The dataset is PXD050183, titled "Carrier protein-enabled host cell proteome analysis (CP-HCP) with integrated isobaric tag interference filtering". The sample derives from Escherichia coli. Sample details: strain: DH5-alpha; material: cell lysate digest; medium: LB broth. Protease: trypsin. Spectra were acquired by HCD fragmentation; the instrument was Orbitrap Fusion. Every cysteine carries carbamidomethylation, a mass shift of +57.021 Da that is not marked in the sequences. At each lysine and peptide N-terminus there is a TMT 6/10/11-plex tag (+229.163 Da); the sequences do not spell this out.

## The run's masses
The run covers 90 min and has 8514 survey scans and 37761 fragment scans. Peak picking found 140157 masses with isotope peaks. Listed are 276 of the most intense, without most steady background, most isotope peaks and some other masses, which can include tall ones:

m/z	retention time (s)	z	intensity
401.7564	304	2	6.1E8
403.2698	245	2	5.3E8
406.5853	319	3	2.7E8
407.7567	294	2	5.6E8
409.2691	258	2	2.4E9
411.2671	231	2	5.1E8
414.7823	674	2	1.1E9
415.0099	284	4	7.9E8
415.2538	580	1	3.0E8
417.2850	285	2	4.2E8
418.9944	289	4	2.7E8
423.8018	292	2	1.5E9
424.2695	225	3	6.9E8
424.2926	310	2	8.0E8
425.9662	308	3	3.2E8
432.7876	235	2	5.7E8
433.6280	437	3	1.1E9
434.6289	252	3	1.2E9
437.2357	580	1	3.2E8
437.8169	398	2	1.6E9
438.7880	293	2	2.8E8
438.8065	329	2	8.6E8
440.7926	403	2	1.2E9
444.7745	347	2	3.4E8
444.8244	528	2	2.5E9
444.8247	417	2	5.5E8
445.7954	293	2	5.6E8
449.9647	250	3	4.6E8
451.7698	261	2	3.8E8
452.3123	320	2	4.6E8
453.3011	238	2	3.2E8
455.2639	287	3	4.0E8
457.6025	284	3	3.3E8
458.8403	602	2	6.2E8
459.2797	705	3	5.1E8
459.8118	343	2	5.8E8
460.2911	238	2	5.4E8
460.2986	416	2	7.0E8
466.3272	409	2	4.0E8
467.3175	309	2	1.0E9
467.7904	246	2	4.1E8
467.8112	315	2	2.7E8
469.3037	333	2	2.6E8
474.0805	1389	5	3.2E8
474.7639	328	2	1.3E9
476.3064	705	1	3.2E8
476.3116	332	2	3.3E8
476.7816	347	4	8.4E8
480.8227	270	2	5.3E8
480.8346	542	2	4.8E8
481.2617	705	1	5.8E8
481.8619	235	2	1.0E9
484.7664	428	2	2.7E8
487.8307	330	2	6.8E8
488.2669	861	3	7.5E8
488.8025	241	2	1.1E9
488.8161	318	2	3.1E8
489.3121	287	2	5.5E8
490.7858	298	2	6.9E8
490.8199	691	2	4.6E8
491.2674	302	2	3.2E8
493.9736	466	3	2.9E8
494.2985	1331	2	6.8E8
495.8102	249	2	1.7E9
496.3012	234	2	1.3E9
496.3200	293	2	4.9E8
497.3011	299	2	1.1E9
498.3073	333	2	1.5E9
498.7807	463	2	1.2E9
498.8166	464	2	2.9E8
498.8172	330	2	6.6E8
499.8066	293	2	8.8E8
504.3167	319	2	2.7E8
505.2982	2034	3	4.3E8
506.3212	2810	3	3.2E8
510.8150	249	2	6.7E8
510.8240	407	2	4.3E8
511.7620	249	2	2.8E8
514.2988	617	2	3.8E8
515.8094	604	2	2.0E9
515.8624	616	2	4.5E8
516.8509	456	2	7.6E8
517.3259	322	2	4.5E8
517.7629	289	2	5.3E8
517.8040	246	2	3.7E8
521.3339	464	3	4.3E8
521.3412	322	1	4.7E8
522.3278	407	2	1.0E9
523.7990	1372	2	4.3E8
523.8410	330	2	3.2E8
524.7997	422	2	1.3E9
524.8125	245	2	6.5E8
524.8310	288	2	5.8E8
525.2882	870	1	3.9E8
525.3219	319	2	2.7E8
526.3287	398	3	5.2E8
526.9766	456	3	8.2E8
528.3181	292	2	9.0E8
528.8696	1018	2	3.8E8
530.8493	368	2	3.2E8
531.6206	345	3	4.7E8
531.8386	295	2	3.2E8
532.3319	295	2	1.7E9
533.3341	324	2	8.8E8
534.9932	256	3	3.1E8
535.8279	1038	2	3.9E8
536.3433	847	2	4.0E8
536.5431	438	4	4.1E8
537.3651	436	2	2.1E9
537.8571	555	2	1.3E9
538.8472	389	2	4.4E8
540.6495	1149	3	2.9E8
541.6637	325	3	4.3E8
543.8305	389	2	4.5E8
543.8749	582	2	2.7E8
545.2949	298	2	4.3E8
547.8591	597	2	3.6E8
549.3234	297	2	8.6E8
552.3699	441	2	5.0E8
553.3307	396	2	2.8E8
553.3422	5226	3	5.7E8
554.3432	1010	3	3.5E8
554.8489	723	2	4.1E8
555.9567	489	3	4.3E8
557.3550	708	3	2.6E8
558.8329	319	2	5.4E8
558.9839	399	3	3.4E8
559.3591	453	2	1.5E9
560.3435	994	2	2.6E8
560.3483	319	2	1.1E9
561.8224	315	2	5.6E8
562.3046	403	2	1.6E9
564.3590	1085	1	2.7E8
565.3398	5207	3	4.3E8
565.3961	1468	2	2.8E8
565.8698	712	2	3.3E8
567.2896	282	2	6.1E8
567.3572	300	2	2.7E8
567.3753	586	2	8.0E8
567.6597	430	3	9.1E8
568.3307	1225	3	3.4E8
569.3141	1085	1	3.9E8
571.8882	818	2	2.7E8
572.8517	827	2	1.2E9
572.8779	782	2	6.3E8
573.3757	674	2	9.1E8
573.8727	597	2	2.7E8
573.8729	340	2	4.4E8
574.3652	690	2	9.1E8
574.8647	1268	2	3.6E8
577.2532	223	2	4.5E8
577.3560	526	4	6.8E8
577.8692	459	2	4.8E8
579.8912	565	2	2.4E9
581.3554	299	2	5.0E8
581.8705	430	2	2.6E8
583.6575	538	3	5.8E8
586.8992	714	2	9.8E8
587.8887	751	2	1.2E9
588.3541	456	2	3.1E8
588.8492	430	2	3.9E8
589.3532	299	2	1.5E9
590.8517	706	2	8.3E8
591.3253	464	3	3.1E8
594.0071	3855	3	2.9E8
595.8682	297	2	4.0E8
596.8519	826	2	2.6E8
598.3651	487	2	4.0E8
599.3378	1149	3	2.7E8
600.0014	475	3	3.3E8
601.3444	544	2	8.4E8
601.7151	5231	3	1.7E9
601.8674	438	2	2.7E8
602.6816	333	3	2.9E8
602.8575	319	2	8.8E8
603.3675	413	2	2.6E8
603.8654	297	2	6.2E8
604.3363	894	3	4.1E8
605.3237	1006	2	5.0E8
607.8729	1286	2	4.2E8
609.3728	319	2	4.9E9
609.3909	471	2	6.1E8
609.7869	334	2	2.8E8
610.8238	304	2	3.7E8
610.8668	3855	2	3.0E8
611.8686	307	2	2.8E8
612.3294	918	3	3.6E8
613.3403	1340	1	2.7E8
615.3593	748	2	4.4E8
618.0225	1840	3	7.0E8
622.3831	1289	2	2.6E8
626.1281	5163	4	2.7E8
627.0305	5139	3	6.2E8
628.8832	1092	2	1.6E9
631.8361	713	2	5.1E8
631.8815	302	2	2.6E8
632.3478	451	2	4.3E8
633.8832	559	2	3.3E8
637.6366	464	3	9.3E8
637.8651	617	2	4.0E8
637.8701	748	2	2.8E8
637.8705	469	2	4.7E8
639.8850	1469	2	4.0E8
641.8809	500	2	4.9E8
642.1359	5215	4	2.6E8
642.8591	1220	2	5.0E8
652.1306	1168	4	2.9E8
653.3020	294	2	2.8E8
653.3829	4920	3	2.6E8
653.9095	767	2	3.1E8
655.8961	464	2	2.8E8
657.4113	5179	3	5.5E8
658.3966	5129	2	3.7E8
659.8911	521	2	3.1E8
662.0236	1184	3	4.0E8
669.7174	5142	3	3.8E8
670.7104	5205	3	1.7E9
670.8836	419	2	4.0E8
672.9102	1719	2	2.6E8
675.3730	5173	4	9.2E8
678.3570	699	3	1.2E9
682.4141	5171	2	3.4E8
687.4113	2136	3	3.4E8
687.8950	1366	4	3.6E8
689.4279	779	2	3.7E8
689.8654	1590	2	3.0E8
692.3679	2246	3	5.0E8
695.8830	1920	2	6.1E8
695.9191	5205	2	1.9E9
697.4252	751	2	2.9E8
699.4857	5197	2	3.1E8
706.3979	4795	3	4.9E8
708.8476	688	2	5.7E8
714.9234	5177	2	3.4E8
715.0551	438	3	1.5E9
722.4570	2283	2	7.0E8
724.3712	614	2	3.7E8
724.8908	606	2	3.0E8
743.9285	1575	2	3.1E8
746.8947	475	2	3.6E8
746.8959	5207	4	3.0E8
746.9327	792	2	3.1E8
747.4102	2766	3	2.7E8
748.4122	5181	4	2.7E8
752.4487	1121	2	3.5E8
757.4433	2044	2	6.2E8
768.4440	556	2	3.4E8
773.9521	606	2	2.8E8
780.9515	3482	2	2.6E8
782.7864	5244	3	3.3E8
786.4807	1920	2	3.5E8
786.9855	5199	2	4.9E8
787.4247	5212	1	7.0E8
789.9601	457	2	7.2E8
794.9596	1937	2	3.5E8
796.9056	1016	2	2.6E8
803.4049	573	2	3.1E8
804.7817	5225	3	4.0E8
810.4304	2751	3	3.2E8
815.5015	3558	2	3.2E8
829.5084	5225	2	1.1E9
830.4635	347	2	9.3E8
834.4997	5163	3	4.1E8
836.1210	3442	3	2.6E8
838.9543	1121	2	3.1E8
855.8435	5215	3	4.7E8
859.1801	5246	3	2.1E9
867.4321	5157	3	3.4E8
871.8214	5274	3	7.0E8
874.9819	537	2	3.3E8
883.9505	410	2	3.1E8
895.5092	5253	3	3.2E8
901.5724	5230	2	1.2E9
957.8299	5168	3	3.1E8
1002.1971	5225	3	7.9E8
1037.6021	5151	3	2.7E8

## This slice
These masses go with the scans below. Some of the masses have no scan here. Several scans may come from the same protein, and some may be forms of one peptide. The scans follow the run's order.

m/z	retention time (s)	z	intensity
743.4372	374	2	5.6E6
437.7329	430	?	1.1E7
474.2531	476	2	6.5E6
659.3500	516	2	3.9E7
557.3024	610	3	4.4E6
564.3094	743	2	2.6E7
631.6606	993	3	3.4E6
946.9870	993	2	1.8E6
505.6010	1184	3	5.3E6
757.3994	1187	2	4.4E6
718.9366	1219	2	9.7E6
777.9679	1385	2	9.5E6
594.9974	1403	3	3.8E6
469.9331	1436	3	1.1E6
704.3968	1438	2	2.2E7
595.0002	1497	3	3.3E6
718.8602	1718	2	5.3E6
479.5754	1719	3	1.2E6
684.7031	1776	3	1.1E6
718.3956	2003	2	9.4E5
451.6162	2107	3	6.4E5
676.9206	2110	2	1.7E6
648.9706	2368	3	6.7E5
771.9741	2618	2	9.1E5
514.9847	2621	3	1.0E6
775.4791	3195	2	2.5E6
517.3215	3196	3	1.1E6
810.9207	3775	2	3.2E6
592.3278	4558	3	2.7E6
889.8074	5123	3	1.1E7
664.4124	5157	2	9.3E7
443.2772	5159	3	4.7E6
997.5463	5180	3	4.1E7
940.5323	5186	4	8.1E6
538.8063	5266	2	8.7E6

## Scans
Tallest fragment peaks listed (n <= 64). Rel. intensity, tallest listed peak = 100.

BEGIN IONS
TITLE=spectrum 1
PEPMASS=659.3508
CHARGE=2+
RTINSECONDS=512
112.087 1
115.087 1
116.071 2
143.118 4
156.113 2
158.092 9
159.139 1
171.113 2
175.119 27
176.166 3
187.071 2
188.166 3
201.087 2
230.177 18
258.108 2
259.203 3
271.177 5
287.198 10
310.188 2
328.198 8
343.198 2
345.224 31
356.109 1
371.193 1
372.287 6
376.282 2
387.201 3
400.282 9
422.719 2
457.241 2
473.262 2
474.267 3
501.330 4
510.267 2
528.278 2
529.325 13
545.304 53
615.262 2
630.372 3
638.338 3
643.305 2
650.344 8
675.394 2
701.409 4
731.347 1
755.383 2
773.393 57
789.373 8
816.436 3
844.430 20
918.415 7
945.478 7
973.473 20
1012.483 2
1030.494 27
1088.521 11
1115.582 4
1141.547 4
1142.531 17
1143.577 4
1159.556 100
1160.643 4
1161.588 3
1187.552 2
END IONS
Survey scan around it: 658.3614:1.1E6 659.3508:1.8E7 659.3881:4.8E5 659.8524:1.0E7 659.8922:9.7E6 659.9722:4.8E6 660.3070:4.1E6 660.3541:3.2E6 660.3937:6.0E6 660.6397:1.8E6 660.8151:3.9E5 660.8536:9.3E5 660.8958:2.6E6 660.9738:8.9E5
Best hit: GLEEDAEGLR [0.99]
Protein: Aspartate aminotransferase (aspC, P00509)
Identified fragments: 112.087 [imm. R-17]; 143.118 [int. GL-28]; 158.092 [y1-17]; 171.113 [int. GL]; 175.119 [y1]; 187.071 [int. DA]; 201.087 [int. AE]; 258.108 [int. AEG]; 271.177 [y2-17]; 328.198 [y3-17]; 345.224 [y3]; 371.193 [int. AEGL]; 372.287 [a2]; 400.282 [b2]; 457.241 [y4-17]; 474.267 [y4]; 501.330 [a3]; 528.278 [y5-17]; 529.325 [b3]; 545.304 [y5]; 643.305 [y6-17]; 650.344 [parent-18(2+)]; 755.383 [b5-18]; 773.393 [b5]; 789.373 [y7]; 816.436 [a6]; 844.430 [b6]; 918.415 [y8]; 945.478 [a7]; 973.473 [b7]; 1012.483 [b8-18]; 1030.494 [b8]; 1115.582 [a9]; 1143.577 [b9]

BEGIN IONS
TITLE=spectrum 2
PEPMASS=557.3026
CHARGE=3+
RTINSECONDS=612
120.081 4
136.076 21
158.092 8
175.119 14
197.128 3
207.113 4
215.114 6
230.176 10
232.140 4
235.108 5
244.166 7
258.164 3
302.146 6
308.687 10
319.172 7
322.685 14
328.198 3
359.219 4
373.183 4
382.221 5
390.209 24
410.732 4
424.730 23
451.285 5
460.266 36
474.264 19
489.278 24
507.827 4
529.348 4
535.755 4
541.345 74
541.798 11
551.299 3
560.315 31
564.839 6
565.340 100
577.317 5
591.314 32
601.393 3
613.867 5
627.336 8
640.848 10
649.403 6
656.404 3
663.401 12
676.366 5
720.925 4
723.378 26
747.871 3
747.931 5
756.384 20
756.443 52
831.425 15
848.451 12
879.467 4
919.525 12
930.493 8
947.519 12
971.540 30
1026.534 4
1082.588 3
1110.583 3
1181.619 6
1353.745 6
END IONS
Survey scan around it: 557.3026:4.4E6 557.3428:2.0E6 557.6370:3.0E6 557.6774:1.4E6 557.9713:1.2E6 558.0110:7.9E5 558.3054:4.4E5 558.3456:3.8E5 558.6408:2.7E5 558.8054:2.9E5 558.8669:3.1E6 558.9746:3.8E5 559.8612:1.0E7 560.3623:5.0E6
Best hit: REEFGVYAVASGR [0.99]
Protein: Aspartate aminotransferase (aspC, P00509)
Identified fragments: 120.081 [imm. F]; 136.076 [imm. Y]; 158.092 [y1-17]; 175.119 [y1]; 207.113 [int. YA-28]; 215.114 [y2-17]; 232.140 [y2]; 235.108 [int. YA]; 258.164 [b2(2+)]; 302.146 [y3-17]; 319.172 [y3]; 322.685 [b3(2+)]; 373.183 [y4-17]; 390.209 [y4]; 424.730 [b5(2+)]; 474.264 [b6(2+)]; 489.278 [y5]; 551.299 [parent-18(3+)]; 560.315 [y6]; 591.314 [b8(2+)]; 627.336 [b3-17]; 640.848 [b9(2+)]; 676.366 [b10(2+)]; 723.378 [y7]; 831.425 [b5-17]; 848.451 [b5]; 879.467 [y9]; 919.525 [a6]; 930.493 [b6-17]; 947.519 [b6]; 1026.534 [y10]; 1082.588 [a7]; 1110.583 [b7]; 1181.619 [b8]

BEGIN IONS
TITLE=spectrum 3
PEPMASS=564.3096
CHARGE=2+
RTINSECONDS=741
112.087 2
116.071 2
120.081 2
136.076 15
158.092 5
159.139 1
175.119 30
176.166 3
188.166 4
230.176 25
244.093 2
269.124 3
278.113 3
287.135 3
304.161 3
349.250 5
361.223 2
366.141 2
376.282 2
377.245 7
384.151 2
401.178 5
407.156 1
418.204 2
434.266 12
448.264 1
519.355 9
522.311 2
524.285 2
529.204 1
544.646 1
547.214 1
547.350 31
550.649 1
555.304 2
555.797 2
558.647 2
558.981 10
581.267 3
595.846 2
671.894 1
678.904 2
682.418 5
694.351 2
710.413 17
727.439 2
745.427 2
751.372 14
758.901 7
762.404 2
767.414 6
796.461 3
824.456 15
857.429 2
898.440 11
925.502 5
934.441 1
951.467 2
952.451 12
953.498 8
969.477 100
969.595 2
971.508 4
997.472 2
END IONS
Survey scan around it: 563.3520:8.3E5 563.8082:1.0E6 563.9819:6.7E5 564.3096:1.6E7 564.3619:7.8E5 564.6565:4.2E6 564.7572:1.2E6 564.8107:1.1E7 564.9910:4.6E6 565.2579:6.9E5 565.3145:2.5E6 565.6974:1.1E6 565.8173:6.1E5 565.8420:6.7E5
Best hit: FGLYNER [0.99]
Protein: Aspartate aminotransferase (aspC, P00509)
Identified fragments: 112.087 [imm. R-17]; 120.081 [imm. F]; 136.076 [imm. Y]; 158.092 [y1-17]; 175.119 [y1]; 244.093 [int. NE]; 278.113 [int. YN]; 287.135 [y2-17]; 304.161 [y2]; 349.250 [a1]; 377.245 [b1]; 401.178 [y3-17]; 407.156 [int. YNE]; 418.204 [y3]; 434.266 [b2]; 519.355 [a3]; 547.350 [b3]; 555.304 [parent-18(2+)]; 555.797 [parent-17(2+)]; 581.267 [y4]; 682.418 [a4]; 694.351 [y5]; 710.413 [b4]; 751.372 [y6]; 796.461 [a5]; 824.456 [b5]; 925.502 [a6]; 953.498 [b6]

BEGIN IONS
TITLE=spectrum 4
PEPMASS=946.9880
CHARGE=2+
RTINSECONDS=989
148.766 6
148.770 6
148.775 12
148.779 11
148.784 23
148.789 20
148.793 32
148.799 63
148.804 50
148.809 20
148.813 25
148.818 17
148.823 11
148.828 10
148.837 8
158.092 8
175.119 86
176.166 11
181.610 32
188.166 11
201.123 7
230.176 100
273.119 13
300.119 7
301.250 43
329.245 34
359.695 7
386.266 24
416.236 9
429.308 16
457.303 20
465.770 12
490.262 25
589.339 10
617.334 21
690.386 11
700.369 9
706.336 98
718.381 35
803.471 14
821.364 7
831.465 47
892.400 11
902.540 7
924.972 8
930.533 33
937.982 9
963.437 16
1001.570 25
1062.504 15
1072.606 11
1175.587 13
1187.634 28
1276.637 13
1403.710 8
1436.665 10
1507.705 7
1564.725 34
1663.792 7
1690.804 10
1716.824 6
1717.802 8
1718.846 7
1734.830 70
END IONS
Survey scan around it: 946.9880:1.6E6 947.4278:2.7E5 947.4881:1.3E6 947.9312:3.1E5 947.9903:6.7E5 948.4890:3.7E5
Best hit: VGACTLVAADSETVDR [0.99]
Protein: Aspartate aminotransferase (aspC, P00509)
Identified fragments: 158.092 [y1-17]; 175.119 [y1]; 201.123 [int. TV]; 273.119 [y2-17]; 329.245 [b1]; 386.266 [b2]; 429.308 [a3]; 457.303 [b3]; 490.262 [y4]; 617.334 [b4]; 700.369 [b5-18]; 706.336 [y6]; 718.381 [b5]; 821.364 [y7]; 831.465 [b6]; 892.400 [y8]; 902.540 [a7]; 930.533 [b7]; 937.982 [parent-18(2+)]; 963.437 [y9]; 1001.570 [b8]; 1062.504 [y10]; 1072.606 [b9]; 1175.587 [y11]; 1187.634 [b10]; 1276.637 [y12]; 1403.710 [b12]; 1436.665 [y13]; 1507.705 [y14]; 1564.725 [y15]; 1718.846 [b15]

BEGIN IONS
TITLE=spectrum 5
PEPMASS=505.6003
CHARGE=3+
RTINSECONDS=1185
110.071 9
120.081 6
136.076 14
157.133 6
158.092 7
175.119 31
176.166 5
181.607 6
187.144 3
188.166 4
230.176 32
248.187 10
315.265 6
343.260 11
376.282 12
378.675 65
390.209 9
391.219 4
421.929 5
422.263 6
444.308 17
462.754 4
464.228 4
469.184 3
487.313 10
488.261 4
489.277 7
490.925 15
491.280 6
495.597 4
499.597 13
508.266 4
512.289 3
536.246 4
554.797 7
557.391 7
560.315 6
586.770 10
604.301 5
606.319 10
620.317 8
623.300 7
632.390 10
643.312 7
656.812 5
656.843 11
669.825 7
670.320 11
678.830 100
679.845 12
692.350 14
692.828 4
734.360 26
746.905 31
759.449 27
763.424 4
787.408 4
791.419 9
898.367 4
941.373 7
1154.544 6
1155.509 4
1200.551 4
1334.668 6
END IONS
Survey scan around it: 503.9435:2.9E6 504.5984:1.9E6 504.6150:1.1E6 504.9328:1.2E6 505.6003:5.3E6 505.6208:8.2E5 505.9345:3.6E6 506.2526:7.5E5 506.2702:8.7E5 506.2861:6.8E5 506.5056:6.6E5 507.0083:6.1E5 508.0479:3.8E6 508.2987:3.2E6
Best hit: EEFGVYAVASGR with an M+1 precursor [0.99]
Protein: Aspartate aminotransferase (aspC, P00509)
Identified fragments: 120.081 [imm. F]; 136.076 [imm. Y]; 158.092 [y1-17]; 175.119 [y1]; 390.209 [y4]; 488.261 [b2]; 489.277 [y5]; 499.597 [parent-17(3+)]; 560.315 [y6]; 692.350 [b4]; 763.424 [a5]; 791.419 [b5]

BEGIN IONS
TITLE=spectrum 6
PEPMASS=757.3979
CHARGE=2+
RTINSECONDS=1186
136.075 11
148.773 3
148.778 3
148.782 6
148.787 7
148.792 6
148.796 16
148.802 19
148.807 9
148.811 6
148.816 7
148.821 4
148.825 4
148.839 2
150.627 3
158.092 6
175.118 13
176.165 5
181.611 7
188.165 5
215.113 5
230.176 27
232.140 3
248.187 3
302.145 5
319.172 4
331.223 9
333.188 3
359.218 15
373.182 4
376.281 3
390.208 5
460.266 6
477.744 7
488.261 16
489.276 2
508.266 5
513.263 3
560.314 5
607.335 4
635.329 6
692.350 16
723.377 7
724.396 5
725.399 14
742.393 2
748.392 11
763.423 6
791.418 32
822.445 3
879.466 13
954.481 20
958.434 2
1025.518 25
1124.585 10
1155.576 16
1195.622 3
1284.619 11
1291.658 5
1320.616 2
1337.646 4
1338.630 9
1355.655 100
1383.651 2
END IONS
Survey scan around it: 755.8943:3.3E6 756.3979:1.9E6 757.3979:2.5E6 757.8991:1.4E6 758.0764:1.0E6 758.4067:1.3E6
Against scan 2, the neutral mass is about 156.10 Da lighter. Recurring here: that scan's y1, y2, y3, y4, y5, y6, y7 and y9. Shifted by that mass: that scan's b5 to 692.350 (b4 here), b6 to 791.418 (b5 here), b7 to 954.481 (b6 here), b8 to 1025.518 (b7 here).
Best hit: EEFGVYAVASGR [0.99]
Protein: Aspartate aminotransferase (aspC, P00509)
Identified fragments: 136.075 [imm. Y]; 158.092 [y1-17]; 175.118 [y1]; 215.113 [y2-17]; 232.140 [y2]; 302.145 [y3-17]; 319.172 [y3]; 373.182 [y4-17]; 390.208 [y4]; 489.276 [y5]; 560.314 [y6]; 635.329 [b3]; 692.350 [b4]; 723.377 [y7]; 748.392 [parent-18(2+)]; 763.423 [a5]; 791.418 [b5]; 822.445 [y8]; 879.466 [y9]; 954.481 [b6]; 1025.518 [b7]; 1124.585 [b8]; 1155.576 [y11]; 1195.622 [b9]

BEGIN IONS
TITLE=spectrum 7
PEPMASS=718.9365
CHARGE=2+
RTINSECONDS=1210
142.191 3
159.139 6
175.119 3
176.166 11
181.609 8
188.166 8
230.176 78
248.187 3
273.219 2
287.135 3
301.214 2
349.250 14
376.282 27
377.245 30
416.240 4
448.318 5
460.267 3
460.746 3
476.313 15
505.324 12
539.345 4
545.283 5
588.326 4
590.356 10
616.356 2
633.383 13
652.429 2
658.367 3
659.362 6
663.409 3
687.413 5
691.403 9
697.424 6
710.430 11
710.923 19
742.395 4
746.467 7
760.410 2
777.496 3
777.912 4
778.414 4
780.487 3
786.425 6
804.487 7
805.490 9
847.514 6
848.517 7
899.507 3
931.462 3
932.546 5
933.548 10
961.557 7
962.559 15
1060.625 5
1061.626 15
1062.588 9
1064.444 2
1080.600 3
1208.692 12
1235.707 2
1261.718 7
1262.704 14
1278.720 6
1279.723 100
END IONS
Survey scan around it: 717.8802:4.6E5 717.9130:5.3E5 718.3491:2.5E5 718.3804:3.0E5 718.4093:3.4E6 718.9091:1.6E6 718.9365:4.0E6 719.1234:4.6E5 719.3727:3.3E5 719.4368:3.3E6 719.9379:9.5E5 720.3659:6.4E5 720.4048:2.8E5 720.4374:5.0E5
Best hit: FVNTLQEK [0.99]
Protein: Aspartate aminotransferase (aspC, P00509)
Identified fragments: 349.250 [a1]; 376.282 [y1]; 377.245 [b1]; 448.318 [a2]; 476.313 [b2]; 505.324 [y2]; 590.356 [b3]; 616.356 [y3-17]; 633.383 [y3]; 663.409 [a4]; 691.403 [b4]; 710.430 [parent-17(2+)]; 746.467 [y4]; 804.487 [b5]; 847.514 [y5]; 932.546 [b6]; 961.557 [y6]; 1060.625 [y7]

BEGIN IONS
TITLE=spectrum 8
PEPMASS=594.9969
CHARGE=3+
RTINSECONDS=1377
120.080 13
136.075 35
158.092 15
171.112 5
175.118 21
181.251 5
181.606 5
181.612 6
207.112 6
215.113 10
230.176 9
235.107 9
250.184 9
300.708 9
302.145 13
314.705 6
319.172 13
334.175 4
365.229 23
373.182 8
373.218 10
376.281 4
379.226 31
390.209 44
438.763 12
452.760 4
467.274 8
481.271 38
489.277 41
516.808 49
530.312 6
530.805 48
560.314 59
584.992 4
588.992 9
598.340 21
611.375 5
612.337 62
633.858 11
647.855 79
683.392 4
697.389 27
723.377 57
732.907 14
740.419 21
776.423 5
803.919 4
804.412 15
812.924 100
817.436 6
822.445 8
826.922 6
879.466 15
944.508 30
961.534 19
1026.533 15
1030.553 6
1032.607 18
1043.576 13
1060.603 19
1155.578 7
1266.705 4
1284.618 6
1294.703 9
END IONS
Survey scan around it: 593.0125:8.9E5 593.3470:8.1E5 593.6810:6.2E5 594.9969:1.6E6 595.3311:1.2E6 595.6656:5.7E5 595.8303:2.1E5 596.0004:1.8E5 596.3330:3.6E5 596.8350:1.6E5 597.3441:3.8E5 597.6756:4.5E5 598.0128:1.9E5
Relative to scan 2, the neutral mass is about 113.08 Da heavier. Recurring here: that scan's y1, y3, y4, y5, y6, y7, y9 and y10. Moved by the same mass, divided by the ion's charge: that scan's b2(2+) to 314.705 (b3(2+) here), b3(2+) to 379.226 (b4(2+) here), b5 to 961.534 (b6 here), b5(2+) to 481.271 (b6(2+) here), b6 to 1060.603 (b7 here).
Best hit: LREEFGVYAVASGR [0.99]
Protein: Aspartate aminotransferase (aspC, P00509)
Identified fragments: 120.080 [imm. F]; 136.075 [imm. Y]; 158.092 [y1-17]; 171.112 [int. AV]; 175.118 [y1]; 207.112 [int. YA-28]; 215.113 [y2-17]; 235.107 [int. YA]; 250.184 [b2(2+)]; 302.145 [y3-17]; 314.705 [b3(2+)]; 319.172 [y3]; 334.175 [int. VYA]; 373.182 [y4-17]; 379.226 [b4(2+)]; 390.209 [y4]; 452.760 [b5(2+)]; 481.271 [b6(2+)]; 489.277 [y5]; 530.805 [b7(2+)]; 560.314 [y6]; 588.992 [parent-18(3+)]; 611.375 [b3-17]; 612.337 [b8(2+)]; 647.855 [b9(2+)]; 697.389 [b10(2+)]; 723.377 [y7]; 732.907 [b11(2+)]; 740.419 [b4-17]; 776.423 [b12(2+)]; 822.445 [y8]; 879.466 [y9]; 944.508 [b6-17]; 961.534 [b6]; 1026.533 [y10]; 1032.607 [a7]; 1043.576 [b7-17]; 1060.603 [b7]; 1155.578 [y11]; 1266.705 [a9]; 1284.618 [y12]; 1294.703 [b9]

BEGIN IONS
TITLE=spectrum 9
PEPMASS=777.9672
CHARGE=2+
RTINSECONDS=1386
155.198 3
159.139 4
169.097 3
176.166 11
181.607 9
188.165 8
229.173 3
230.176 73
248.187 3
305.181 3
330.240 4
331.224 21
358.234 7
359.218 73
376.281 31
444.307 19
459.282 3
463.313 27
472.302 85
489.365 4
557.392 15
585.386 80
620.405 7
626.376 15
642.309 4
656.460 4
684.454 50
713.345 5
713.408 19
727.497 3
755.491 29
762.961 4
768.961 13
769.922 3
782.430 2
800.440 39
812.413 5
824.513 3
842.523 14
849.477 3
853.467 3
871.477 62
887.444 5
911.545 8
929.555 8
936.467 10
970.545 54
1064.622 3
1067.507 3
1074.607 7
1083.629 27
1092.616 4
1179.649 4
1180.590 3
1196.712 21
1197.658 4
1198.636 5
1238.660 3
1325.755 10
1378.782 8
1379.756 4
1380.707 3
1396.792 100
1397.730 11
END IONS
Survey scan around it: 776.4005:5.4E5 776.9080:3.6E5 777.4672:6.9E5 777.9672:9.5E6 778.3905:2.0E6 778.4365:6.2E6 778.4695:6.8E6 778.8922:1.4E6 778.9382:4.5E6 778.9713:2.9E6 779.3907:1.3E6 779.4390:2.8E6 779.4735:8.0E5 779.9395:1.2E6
Best hit: ELIVASSYSK [0.99]
Protein: Aspartate aminotransferase (aspC, P00509)
Identified fragments: 331.224 [a1]; 359.218 [b1]; 376.281 [y1]; 444.307 [a2]; 463.313 [y2]; 472.302 [b2]; 557.392 [a3]; 585.386 [b3]; 626.376 [y3]; 656.460 [a4]; 684.454 [b4]; 713.408 [y4]; 727.497 [a5]; 755.491 [b5]; 768.961 [parent-18(2+)]; 782.430 [y5-18]; 800.440 [y5]; 824.513 [b6-18]; 842.523 [b6]; 853.467 [y6-18]; 871.477 [y6]; 911.545 [b7-18]; 929.555 [b7]; 970.545 [y7]; 1064.622 [a8]; 1074.607 [b8-18]; 1083.629 [y8]; 1092.616 [b8]; 1179.649 [b9]; 1196.712 [y9]

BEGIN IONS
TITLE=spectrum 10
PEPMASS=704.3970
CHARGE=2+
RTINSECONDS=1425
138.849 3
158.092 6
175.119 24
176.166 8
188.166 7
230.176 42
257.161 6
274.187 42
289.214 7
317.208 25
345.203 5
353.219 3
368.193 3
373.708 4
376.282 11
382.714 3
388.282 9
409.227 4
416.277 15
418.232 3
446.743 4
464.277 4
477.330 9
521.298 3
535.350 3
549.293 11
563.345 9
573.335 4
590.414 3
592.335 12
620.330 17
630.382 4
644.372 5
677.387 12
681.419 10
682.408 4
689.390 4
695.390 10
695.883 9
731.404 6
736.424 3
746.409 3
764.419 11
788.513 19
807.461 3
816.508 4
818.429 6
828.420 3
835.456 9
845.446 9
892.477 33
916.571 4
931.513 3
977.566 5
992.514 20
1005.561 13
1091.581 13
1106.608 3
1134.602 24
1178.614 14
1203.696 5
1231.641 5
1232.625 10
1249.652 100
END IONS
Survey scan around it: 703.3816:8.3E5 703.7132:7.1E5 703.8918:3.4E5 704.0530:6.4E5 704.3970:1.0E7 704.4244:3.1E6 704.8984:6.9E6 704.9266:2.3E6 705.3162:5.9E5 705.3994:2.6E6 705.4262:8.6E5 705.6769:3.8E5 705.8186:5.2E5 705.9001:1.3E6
Best hit: SVFNSAGLEVR [0.99]
Protein: Aspartate aminotransferase (aspC, P00509)
Identified fragments: 158.092 [y1-17]; 175.119 [y1]; 257.161 [y2-17]; 274.187 [y2]; 317.208 [b1]; 388.282 [a2]; 416.277 [b2]; 535.350 [a3]; 563.345 [b3]; 573.335 [y5]; 644.372 [y6]; 677.387 [b4]; 695.390 [parent-18(2+)]; 695.883 [parent-17(2+)]; 731.404 [y7]; 736.424 [a5]; 746.409 [b5-18]; 764.419 [b5]; 807.461 [a6]; 818.429 [b6-17]; 828.420 [y8-17]; 835.456 [b6]; 845.446 [y8]; 892.477 [b7]; 977.566 [a8]; 992.514 [y9]; 1005.561 [b8]; 1091.581 [y10]; 1106.608 [a9]; 1134.602 [b9]

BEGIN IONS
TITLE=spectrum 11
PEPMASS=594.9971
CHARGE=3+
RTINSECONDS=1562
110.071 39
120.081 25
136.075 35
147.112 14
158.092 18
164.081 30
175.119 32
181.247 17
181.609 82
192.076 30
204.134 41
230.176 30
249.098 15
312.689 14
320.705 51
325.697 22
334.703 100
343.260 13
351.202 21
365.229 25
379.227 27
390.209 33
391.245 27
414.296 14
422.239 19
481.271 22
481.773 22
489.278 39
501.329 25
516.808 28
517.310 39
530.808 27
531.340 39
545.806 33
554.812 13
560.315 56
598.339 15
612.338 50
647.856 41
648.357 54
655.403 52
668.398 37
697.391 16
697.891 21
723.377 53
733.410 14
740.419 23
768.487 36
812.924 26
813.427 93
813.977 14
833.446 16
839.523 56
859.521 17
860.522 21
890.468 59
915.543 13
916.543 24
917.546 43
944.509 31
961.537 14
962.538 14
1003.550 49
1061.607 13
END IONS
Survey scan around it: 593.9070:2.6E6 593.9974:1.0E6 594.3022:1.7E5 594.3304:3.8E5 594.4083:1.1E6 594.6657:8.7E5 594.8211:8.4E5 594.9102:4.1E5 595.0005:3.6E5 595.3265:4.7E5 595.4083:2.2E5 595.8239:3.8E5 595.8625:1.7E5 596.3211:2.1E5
Same precursor as scan 8, but 3 min later. Recurring here: that scan's b8(2+), b9(2+), b10(2+), y1, y4, y5, y6 and y7.
Best hit: LREEFGVYAVASGR [0.99]
Protein: Aspartate aminotransferase (aspC, P00509)
Identified fragments: 120.081 [imm. F]; 136.075 [imm. Y]; 158.092 [y1-17]; 175.119 [y1]; 343.260 [b1]; 379.227 [b4(2+)]; 390.209 [y4]; 481.271 [b6(2+)]; 481.773 [b6(2+) M+1]; 489.278 [y5]; 530.808 [b7(2+)]; 560.315 [y6]; 612.338 [b8(2+)]; 647.856 [b9(2+)]; 648.357 [b9(2+) M+1]; 697.391 [b10(2+)]; 697.891 [b10(2+) M+1]; 723.377 [y7]; 740.419 [b4-17]; 944.509 [b6-17]; 961.537 [b6]; 962.538 [b6 M+1]

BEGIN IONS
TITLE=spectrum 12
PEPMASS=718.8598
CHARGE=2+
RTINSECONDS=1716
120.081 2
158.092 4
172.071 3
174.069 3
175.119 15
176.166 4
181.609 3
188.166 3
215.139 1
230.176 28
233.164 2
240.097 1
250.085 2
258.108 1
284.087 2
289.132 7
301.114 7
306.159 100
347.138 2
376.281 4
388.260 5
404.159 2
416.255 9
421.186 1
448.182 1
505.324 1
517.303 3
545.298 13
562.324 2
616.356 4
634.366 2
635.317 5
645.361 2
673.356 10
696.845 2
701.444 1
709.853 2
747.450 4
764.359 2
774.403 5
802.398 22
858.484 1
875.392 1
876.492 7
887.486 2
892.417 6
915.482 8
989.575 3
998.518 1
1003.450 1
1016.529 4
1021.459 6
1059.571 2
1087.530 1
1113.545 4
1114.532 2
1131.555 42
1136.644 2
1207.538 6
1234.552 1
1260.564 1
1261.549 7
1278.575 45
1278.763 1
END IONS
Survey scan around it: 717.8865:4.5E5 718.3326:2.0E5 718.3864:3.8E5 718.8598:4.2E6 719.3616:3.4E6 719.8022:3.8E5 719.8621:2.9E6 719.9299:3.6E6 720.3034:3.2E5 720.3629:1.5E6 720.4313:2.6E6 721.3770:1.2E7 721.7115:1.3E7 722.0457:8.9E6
Best hit: WEQELTDMR [0.99]
Protein: Aspartate aminotransferase (aspC, P00509)
Identified fragments: 158.092 [y1-17]; 175.119 [y1]; 215.139 [int. LT]; 240.097 [int. EQ-18]; 258.108 [int. EQ]; 289.132 [y2-17]; 306.159 [y2]; 388.260 [a1]; 404.159 [y3-17]; 416.255 [b1]; 421.186 [y3]; 517.303 [a2]; 545.298 [b2]; 635.317 [y5]; 645.361 [a3]; 673.356 [b3]; 709.853 [parent-18(2+)]; 764.359 [y6]; 774.403 [a4]; 802.398 [b4]; 875.392 [y7-17]; 887.486 [a5]; 892.417 [y7]; 915.482 [b5]; 998.518 [b6-18]; 1003.450 [y8-18]; 1016.529 [b6]; 1021.459 [y8]; 1113.545 [b7-18]; 1114.532 [b7-17]; 1131.555 [b7]

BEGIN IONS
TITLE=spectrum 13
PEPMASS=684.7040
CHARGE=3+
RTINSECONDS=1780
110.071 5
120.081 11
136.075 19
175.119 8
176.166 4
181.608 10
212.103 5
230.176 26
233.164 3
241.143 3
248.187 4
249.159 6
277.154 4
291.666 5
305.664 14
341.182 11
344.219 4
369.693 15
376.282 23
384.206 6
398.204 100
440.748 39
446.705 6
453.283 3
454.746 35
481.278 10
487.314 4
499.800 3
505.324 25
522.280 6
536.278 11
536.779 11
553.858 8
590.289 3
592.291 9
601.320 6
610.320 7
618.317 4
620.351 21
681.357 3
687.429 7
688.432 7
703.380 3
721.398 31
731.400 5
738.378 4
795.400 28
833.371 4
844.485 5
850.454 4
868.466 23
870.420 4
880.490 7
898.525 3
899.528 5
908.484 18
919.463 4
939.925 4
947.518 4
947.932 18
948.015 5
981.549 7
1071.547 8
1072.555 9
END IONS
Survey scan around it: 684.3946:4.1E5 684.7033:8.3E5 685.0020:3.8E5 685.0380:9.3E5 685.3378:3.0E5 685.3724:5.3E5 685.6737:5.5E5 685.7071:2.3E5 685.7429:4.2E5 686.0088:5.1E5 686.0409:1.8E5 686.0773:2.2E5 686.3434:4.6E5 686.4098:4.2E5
Best hit: NHEAGGIYLFTDEK [0.99]
Protein: Putative monooxygenase YdhR (ydhR, P0ACX3)
Identified fragments: 110.071 [imm. H]; 120.081 [imm. F]; 136.075 [imm. Y]; 241.143 [b2(2+)]; 249.159 [int. IY-28]; 277.154 [int. IY]; 305.664 [b3(2+)]; 341.182 [b4(2+)]; 344.219 [b1]; 369.693 [b5(2+)]; 376.282 [y1]; 398.204 [b6(2+)]; 453.283 [a2]; 454.746 [b7(2+)]; 481.278 [b2]; 487.314 [y2-18]; 505.324 [y2]; 536.278 [b8(2+)]; 536.779 [b8(2+) M+1]; 610.320 [b3]; 620.351 [y3]; 681.357 [b4]; 703.380 [y4-18]; 721.398 [y4]; 738.378 [b5]; 795.400 [b6]; 850.454 [y5-18]; 868.466 [y5]; 880.490 [a7]; 908.484 [b7]; 981.549 [y6]; 1071.547 [b8]; 1072.555 [b8 M+1]

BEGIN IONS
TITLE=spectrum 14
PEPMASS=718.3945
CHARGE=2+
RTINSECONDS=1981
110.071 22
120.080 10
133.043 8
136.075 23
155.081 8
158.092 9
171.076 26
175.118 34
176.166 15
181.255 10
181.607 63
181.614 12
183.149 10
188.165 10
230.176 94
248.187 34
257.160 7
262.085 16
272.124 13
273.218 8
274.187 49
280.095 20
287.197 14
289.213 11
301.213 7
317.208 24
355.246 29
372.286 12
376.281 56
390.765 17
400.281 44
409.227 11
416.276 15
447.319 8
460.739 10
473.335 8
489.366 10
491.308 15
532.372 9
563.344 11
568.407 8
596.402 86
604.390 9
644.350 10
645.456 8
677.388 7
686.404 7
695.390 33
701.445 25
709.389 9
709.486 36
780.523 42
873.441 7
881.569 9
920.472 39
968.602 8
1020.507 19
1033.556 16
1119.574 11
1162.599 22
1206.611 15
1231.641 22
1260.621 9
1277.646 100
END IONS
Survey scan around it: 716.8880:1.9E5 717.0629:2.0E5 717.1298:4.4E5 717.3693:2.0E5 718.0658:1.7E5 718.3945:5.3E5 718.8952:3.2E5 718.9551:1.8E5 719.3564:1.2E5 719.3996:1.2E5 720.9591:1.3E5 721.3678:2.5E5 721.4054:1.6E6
Compared with scan 10, this peptide measures about 27.99 Da heavier. The peaks in common include that scan's b1, b2, b3, b4, y1 and y2. Moved by the same mass: that scan's b7 to 920.472, b8 to 1033.556, b9 to 1162.599, y8 to 873.441, y9 to 1020.507.
Best hit: SVFNS(+27.99)AGLEVR [0.85] / something unlisted [0.15]
Protein: Aspartate aminotransferase (aspC, P00509)
Identified fragments: 120.080 [imm. F]; 158.092 [y1-17]; 175.118 [y1]; 257.160 [y2-17]; 274.187 [y2]; 317.208 [b1]; 416.276 [b2]; 563.344 [b3]; 677.388 [b4]; 709.389 [parent-18(2+)]; 873.441 [y8]; 920.472 [b7]; 1020.507 [y9]; 1033.556 [b8]; 1119.574 [y10]; 1162.599 [b9]

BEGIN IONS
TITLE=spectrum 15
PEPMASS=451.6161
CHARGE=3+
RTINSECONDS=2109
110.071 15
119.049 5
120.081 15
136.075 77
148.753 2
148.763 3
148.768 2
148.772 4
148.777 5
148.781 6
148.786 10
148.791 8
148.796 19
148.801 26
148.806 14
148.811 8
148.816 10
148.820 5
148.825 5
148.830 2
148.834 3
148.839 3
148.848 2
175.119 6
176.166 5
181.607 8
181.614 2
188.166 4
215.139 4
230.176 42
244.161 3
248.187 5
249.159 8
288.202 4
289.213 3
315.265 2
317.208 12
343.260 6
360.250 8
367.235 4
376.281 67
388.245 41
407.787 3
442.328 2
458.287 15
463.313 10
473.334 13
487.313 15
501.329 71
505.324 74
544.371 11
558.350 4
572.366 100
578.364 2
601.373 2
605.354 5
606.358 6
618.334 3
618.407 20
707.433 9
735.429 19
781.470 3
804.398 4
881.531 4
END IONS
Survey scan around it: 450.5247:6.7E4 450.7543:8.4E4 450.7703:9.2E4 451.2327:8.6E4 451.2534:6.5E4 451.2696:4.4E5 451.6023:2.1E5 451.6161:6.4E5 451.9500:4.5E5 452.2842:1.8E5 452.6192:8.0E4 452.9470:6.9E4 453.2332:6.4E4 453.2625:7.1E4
Best hit: SALAYLEK [0.95]
Protein: Putative monooxygenase YdhR (ydhR, P0ACX3)
Identified fragments: 136.075 [imm. Y]; 244.161 [y2-18(2+)]; 289.213 [a1]; 317.208 [b1]; 360.250 [a2]; 376.281 [y1]; 388.245 [b2]; 473.334 [a3]; 487.313 [y2-18]; 501.329 [b3]; 505.324 [y2]; 544.371 [a4]; 572.366 [b4]; 601.373 [y3-17]; 618.407 [y3]; 707.433 [a5]; 735.429 [b5]; 781.470 [y4]

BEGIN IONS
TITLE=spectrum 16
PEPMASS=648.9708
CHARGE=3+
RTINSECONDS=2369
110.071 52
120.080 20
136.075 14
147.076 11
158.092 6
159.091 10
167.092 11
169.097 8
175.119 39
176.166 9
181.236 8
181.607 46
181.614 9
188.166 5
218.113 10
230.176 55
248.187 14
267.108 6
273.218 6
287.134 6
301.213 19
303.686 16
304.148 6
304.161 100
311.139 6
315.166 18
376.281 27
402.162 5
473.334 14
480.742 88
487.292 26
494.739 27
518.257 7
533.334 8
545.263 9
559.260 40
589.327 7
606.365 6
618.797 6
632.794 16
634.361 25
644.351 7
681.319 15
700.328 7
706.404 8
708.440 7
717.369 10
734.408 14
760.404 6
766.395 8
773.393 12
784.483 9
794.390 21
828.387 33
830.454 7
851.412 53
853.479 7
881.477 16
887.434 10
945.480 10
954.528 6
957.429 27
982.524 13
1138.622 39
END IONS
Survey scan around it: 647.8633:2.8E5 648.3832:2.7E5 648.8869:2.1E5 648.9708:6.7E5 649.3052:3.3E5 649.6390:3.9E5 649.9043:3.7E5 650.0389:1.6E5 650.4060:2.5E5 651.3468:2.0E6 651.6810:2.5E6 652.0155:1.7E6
Best hit: AWFCGHEFYVDER [0.99]
Protein: Ribosomal protein uL3 glutamine methyltransferase (prmB, P39199)
Identified fragments: 110.071 [imm. H]; 120.080 [imm. F]; 136.075 [imm. Y]; 158.092 [y1-17]; 159.091 [imm. W]; 175.119 [y1]; 267.108 [int. HE]; 287.134 [y2-17]; 301.213 [b1]; 304.161 [y2]; 311.139 [int. FY]; 402.162 [y3-17]; 487.292 [b2]; 494.739 [b6(2+)]; 518.257 [y4]; 559.260 [b7(2+)]; 606.365 [a3]; 632.794 [b8(2+)]; 634.361 [b3]; 681.319 [y5]; 766.395 [a4]; 794.390 [b4]; 828.387 [y6]; 851.412 [b5]; 957.429 [y7]

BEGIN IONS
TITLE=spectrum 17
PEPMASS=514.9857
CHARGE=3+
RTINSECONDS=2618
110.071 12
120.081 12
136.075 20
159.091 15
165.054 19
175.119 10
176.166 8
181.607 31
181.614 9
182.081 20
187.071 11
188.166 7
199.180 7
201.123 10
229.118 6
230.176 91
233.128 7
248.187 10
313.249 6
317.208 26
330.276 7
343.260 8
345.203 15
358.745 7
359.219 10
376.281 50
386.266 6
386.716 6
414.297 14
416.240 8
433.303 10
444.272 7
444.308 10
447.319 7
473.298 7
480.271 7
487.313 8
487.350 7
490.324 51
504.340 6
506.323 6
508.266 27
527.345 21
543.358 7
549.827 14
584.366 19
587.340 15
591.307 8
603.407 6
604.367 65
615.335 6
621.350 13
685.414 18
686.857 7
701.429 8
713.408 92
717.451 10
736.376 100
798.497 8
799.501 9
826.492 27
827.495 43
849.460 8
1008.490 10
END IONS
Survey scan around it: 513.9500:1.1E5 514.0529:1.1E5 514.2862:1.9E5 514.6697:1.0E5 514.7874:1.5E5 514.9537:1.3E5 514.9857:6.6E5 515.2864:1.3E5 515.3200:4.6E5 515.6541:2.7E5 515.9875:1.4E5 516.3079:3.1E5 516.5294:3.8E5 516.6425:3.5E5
Best hit: SPIGELINNK [0.99]
Protein: Ribosomal protein uL3 glutamine methyltransferase (prmB, P39199)
Identified fragments: 317.208 [b1]; 376.281 [y1]; 386.266 [a2]; 473.298 [y2-17]; 490.324 [y2]; 527.345 [b3]; 584.366 [b4]; 587.340 [y3-17]; 604.367 [y3]; 685.414 [a5]; 713.408 [b5]; 717.451 [y4]; 798.497 [a6]; 826.492 [b6]

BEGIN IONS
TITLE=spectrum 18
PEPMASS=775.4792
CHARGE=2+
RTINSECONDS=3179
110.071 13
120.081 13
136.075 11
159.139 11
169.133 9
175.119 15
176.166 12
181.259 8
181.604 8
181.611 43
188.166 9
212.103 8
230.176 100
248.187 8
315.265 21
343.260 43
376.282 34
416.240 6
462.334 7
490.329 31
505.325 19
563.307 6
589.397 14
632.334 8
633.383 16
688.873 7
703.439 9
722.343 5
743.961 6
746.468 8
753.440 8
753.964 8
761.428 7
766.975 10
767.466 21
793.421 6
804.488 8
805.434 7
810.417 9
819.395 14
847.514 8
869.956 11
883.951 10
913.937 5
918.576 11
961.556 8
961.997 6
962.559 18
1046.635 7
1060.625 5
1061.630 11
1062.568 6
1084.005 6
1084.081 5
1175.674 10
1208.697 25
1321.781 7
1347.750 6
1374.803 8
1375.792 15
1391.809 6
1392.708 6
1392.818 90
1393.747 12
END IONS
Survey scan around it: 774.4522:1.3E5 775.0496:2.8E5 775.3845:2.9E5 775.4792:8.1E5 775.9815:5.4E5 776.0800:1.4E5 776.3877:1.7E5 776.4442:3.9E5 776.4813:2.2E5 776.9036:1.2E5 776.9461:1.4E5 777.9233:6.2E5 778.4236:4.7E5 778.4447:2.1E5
Against scan 7, this peptide measures about 113.09 Da heavier. Recurring here: scan 7's y1, y2, y3, y4, y5, y6 and y7. Shifted by that mass: scan 7's b1 to 490.329 (b2 here), b2 to 589.397 (b3 here), b3 to 703.439 (b4 here), b4 to 804.488 (b5 here).
Best hit: LFVNTLQEK [0.99]
Protein: Aspartate aminotransferase (aspC, P00509)
Identified fragments: 120.081 [imm. F]; 315.265 [a1]; 343.260 [b1]; 376.282 [y1]; 462.334 [a2]; 490.329 [b2]; 505.325 [y2]; 589.397 [b3]; 633.383 [y3]; 703.439 [b4]; 746.468 [y4]; 766.975 [parent-17(2+)]; 804.488 [b5]; 847.514 [y5]; 961.556 [y6]; 1060.625 [y7]

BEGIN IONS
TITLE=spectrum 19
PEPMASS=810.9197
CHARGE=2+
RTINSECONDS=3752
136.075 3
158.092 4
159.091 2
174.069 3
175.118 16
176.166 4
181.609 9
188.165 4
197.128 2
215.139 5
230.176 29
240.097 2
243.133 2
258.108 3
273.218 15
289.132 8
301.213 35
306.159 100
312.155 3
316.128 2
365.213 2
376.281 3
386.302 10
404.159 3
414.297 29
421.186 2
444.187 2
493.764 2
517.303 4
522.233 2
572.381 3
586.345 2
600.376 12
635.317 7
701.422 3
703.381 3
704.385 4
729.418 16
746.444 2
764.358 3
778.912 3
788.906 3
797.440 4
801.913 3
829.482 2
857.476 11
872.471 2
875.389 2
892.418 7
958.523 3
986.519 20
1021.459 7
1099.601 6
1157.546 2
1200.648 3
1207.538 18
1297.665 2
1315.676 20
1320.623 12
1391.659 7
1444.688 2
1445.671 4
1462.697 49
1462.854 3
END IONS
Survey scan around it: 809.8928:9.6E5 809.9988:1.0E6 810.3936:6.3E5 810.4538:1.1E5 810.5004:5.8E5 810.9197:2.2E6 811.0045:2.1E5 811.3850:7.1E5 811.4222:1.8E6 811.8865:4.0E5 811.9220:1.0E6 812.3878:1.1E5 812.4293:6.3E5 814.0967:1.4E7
Relative to scan 12, the neutral mass is about 184.12 Da heavier. The peaks in common include that scan's y1, y2, y3, y5, y6, y7 and y8. Moved by the same mass: that scan's b1 to 600.376 (b3 here), b2 to 729.418 (b4 here), b3 to 857.476 (b5 here), b4 to 986.519 (b6 here), b5 to 1099.601 (b7 here).
Best hit: AIWEQELTDMR [0.99]
Protein: Aspartate aminotransferase (aspC, P00509)
Identified fragments: 158.092 [y1-17]; 159.091 [imm. W]; 175.118 [y1]; 197.128 [int. LT-18]; 215.139 [int. LT]; 240.097 [int. EQ-18]; 243.133 [int. EL]; 258.108 [int. EQ]; 289.132 [y2-17]; 306.159 [y2]; 316.128 [int. WE]; 404.159 [y3-17]; 421.186 [y3]; 444.187 [int. WEQ]; 522.233 [y4]; 572.381 [a3]; 600.376 [b3]; 635.317 [y5]; 701.422 [a4]; 729.418 [b4]; 764.358 [y6]; 801.913 [parent-18(2+)]; 857.476 [b5]; 875.389 [y7-17]; 892.418 [y7]; 958.523 [a6]; 986.519 [b6]; 1021.459 [y8]; 1099.601 [b7]; 1200.648 [b8]; 1207.538 [y9]; 1297.665 [b9-18]; 1315.676 [b9]; 1320.623 [y10]

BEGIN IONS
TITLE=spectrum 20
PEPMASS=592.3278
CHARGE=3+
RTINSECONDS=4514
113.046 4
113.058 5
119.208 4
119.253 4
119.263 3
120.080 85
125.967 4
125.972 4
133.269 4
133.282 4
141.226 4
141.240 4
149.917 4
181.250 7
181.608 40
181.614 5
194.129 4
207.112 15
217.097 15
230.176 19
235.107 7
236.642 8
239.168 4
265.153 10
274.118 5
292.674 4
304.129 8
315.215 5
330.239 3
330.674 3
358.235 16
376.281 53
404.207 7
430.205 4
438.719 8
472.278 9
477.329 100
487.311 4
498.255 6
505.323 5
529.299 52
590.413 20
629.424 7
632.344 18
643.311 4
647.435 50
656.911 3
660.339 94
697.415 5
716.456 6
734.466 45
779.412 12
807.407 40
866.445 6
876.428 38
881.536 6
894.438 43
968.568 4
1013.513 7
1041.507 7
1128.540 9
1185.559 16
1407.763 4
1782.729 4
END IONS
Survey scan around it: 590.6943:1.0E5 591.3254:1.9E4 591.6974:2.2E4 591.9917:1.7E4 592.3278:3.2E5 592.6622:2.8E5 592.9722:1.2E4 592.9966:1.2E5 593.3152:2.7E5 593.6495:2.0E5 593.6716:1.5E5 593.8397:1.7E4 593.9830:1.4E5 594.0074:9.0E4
Best hit: QNGMFSFSGLTK [0.99]
Protein: Aspartate aminotransferase (aspC, P00509)
Identified fragments: 120.080 [imm. F]; 207.112 [int. FS-28]; 235.107 [int. FS]; 239.168 [y2(2+)]; 315.215 [y4-18(2+)]; 330.239 [a1]; 358.235 [b1]; 376.281 [y1]; 472.278 [b2]; 477.329 [y2]; 529.299 [b3]; 590.413 [y3]; 629.424 [y4-18]; 632.344 [a4]; 643.311 [b4-17]; 647.435 [y4]; 660.339 [b4]; 716.456 [y5-18]; 734.466 [y5]; 779.412 [a5]; 807.407 [b5]; 866.445 [a6]; 876.428 [b6-18]; 881.536 [y6]; 894.438 [b6]; 968.568 [y7]; 1013.513 [a7]; 1041.507 [b7]; 1128.540 [b8]; 1185.559 [b9]

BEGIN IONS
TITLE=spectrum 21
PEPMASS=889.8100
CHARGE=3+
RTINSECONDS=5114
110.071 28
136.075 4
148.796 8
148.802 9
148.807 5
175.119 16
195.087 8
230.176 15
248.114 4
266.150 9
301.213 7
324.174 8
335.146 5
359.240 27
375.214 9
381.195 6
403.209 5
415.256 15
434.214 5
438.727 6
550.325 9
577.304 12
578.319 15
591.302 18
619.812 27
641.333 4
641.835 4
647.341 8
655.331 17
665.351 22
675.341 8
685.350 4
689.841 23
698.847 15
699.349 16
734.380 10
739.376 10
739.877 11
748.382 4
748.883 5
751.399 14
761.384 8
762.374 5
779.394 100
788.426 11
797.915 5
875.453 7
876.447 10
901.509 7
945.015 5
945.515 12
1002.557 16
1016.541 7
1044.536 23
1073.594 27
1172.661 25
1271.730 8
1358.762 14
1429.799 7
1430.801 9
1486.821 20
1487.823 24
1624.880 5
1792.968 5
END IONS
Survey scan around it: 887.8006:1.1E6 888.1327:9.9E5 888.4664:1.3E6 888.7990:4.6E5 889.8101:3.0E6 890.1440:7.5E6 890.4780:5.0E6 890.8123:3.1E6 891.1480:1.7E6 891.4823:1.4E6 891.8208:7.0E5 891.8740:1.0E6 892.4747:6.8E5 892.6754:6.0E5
Best hit: ANYSNPPAHGASVVATILSNDALR [0.99]
Protein: Aspartate aminotransferase (aspC, P00509)
Identified fragments: 110.071 [imm. H]; 136.075 [imm. Y]; 175.119 [y1]; 195.087 [int. HG]; 266.150 [int. PPA]; 359.240 [y3]; 403.209 [int. PPAH]; 415.256 [int. TILS]; 434.214 [int. PAHGA]; 550.325 [a3]; 578.319 [b3]; 591.302 [b9(2+)]; 619.812 [b10(2+)]; 647.341 [b4-18]; 655.331 [b11(2+)]; 665.351 [b4]; 675.341 [y6]; 689.841 [b12-18(2+)]; 698.847 [b12(2+)]; 699.349 [b12(2+) M+1]; 739.376 [b13-18(2+)]; 739.877 [b13-18(2+) M+1]; 748.382 [b13(2+)]; 748.883 [b13(2+) M+1]; 761.384 [b5-18]; 779.394 [b5]; 788.426 [y7]; 797.915 [b14(2+)]; 876.447 [b6]; 901.509 [y8]; 945.015 [y19(2+)]; 945.515 [y19(2+) M+1]; 1002.557 [y9]; 1016.541 [a8]; 1044.536 [b8]; 1073.594 [y10]; 1172.661 [y11]; 1271.730 [y12]; 1358.762 [y13]; 1429.799 [y14]; 1430.801 [y14 M+1]; 1486.821 [y15]; 1487.823 [y15 M+1]

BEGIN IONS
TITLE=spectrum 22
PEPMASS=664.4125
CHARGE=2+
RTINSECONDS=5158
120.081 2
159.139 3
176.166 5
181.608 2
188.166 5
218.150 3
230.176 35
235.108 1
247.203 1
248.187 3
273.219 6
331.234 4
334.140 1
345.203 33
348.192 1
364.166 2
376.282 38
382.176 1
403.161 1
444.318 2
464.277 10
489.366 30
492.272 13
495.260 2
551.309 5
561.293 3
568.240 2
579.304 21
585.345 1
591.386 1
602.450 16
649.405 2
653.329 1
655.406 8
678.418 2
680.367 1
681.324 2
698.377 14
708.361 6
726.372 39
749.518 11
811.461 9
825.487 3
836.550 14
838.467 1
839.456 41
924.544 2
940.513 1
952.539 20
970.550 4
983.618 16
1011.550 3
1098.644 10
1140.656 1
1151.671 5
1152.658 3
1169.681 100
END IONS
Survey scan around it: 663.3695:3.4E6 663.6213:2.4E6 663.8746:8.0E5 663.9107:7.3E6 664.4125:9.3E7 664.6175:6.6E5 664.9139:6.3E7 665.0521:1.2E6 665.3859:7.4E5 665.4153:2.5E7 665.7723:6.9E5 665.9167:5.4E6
Best hit: DFSFIIK [0.99]
Protein: Aspartate aminotransferase (aspC, P00509)
Identified fragments: 120.081 [imm. F]; 235.108 [int. FS]; 345.203 [b1]; 376.282 [y1]; 464.277 [a2]; 489.366 [y2]; 492.272 [b2]; 551.309 [a3]; 561.293 [b3-18]; 579.304 [b3]; 602.450 [y3]; 655.406 [parent-18(2+)]; 698.377 [a4]; 708.361 [b4-18]; 726.372 [b4]; 749.518 [y4]; 811.461 [a5]; 836.550 [y5]; 839.456 [b5]; 924.544 [a6]; 952.539 [b6]; 983.618 [y6]

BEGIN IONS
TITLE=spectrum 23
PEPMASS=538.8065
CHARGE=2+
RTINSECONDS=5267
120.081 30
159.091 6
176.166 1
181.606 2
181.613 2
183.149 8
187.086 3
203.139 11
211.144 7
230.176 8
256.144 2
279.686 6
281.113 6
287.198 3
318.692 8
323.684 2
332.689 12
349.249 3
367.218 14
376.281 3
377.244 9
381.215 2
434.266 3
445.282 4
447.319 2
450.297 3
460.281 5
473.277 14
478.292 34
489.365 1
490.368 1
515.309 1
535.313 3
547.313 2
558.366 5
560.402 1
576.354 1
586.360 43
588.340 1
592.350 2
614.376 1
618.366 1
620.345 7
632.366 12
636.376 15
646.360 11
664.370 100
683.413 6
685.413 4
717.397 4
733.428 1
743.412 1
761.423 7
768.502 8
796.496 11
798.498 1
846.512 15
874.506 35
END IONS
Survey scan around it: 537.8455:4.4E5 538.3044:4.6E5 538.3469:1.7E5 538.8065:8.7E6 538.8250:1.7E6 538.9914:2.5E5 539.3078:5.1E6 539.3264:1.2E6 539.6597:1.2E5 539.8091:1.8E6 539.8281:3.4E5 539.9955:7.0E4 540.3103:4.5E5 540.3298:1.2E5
Best hit: GWLPLFD [0.85] / something unlisted [0.15]
Protein: Aspartate aminotransferase (aspC, P00509)
Identified fragments: 120.081 [imm. F]; 159.091 [imm. W]; 281.113 [y2]; 287.198 [b1]; 445.282 [a2]; 473.277 [b2]; 558.366 [a3]; 586.360 [b3]; 683.413 [b4]; 768.502 [a5]; 796.496 [b5]

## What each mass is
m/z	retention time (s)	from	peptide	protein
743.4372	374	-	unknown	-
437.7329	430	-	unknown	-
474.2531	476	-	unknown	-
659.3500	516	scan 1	GLEEDAEGLR	aspC
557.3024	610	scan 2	REEFGVYAVASGR	aspC
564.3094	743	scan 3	FGLYNER	aspC
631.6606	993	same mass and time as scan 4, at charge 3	VGACTLVAADSETVDR	aspC
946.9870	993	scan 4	VGACTLVAADSETVDR	aspC
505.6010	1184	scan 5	EEFGVYAVASGR with an M+1 precursor	aspC
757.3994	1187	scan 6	EEFGVYAVASGR	aspC
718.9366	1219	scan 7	FVNTLQEK	aspC
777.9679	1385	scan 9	ELIVASSYSK	aspC
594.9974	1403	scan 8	LREEFGVYAVASGR	aspC
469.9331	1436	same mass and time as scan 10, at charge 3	SVFNSAGLEVR	aspC
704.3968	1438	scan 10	SVFNSAGLEVR	aspC
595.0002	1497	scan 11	LREEFGVYAVASGR	aspC
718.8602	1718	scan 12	WEQELTDMR	aspC
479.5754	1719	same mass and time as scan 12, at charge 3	WEQELTDMR	aspC
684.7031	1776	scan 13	NHEAGGIYLFTDEK	ydhR
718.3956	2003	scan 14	SVFNS(+27.99)AGLEVR	aspC
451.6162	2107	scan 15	SALAYLEK	ydhR
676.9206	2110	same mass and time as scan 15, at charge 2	SALAYLEK	ydhR
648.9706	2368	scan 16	AWFCGHEFYVDER	prmB
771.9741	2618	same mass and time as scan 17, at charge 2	SPIGELINNK	prmB
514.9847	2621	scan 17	SPIGELINNK	prmB
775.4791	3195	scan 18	LFVNTLQEK	aspC
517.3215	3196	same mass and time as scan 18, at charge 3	LFVNTLQEK	aspC
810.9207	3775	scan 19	AIWEQELTDMR	aspC
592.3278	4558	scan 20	QNGMFSFSGLTK	aspC
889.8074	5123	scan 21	ANYSNPPAHGASVVATILSNDALR	aspC
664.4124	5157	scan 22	DFSFIIK	aspC
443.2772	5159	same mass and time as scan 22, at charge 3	DFSFIIK	aspC
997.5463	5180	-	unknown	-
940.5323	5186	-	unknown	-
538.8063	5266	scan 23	GWLPLFD	aspC

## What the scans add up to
- Scans 1, 2, 3, 4, 5, 6, 7, 8, 9, 10, 11, 12, 14, 18, 19, 20, 21, 22 and 23: 16 peptides of Aspartate aminotransferase (aspC, P00509). These scans cover residues 135-145, 205-211, 220-229, 237-246, 248-270, 281-315, 324-332, 337-355 and 361-374 of its 396 residues.
- Scans 13 and 15: 2 peptides of Putative monooxygenase YdhR (ydhR, P0ACX3). These scans cover residues 47-68 of its 101 residues.
- Scans 16 and 17: 2 peptides of Ribosomal protein uL3 glutamine methyltransferase (prmB, P39199). These scans cover residues 97-109 and 115-124 of its 310 residues.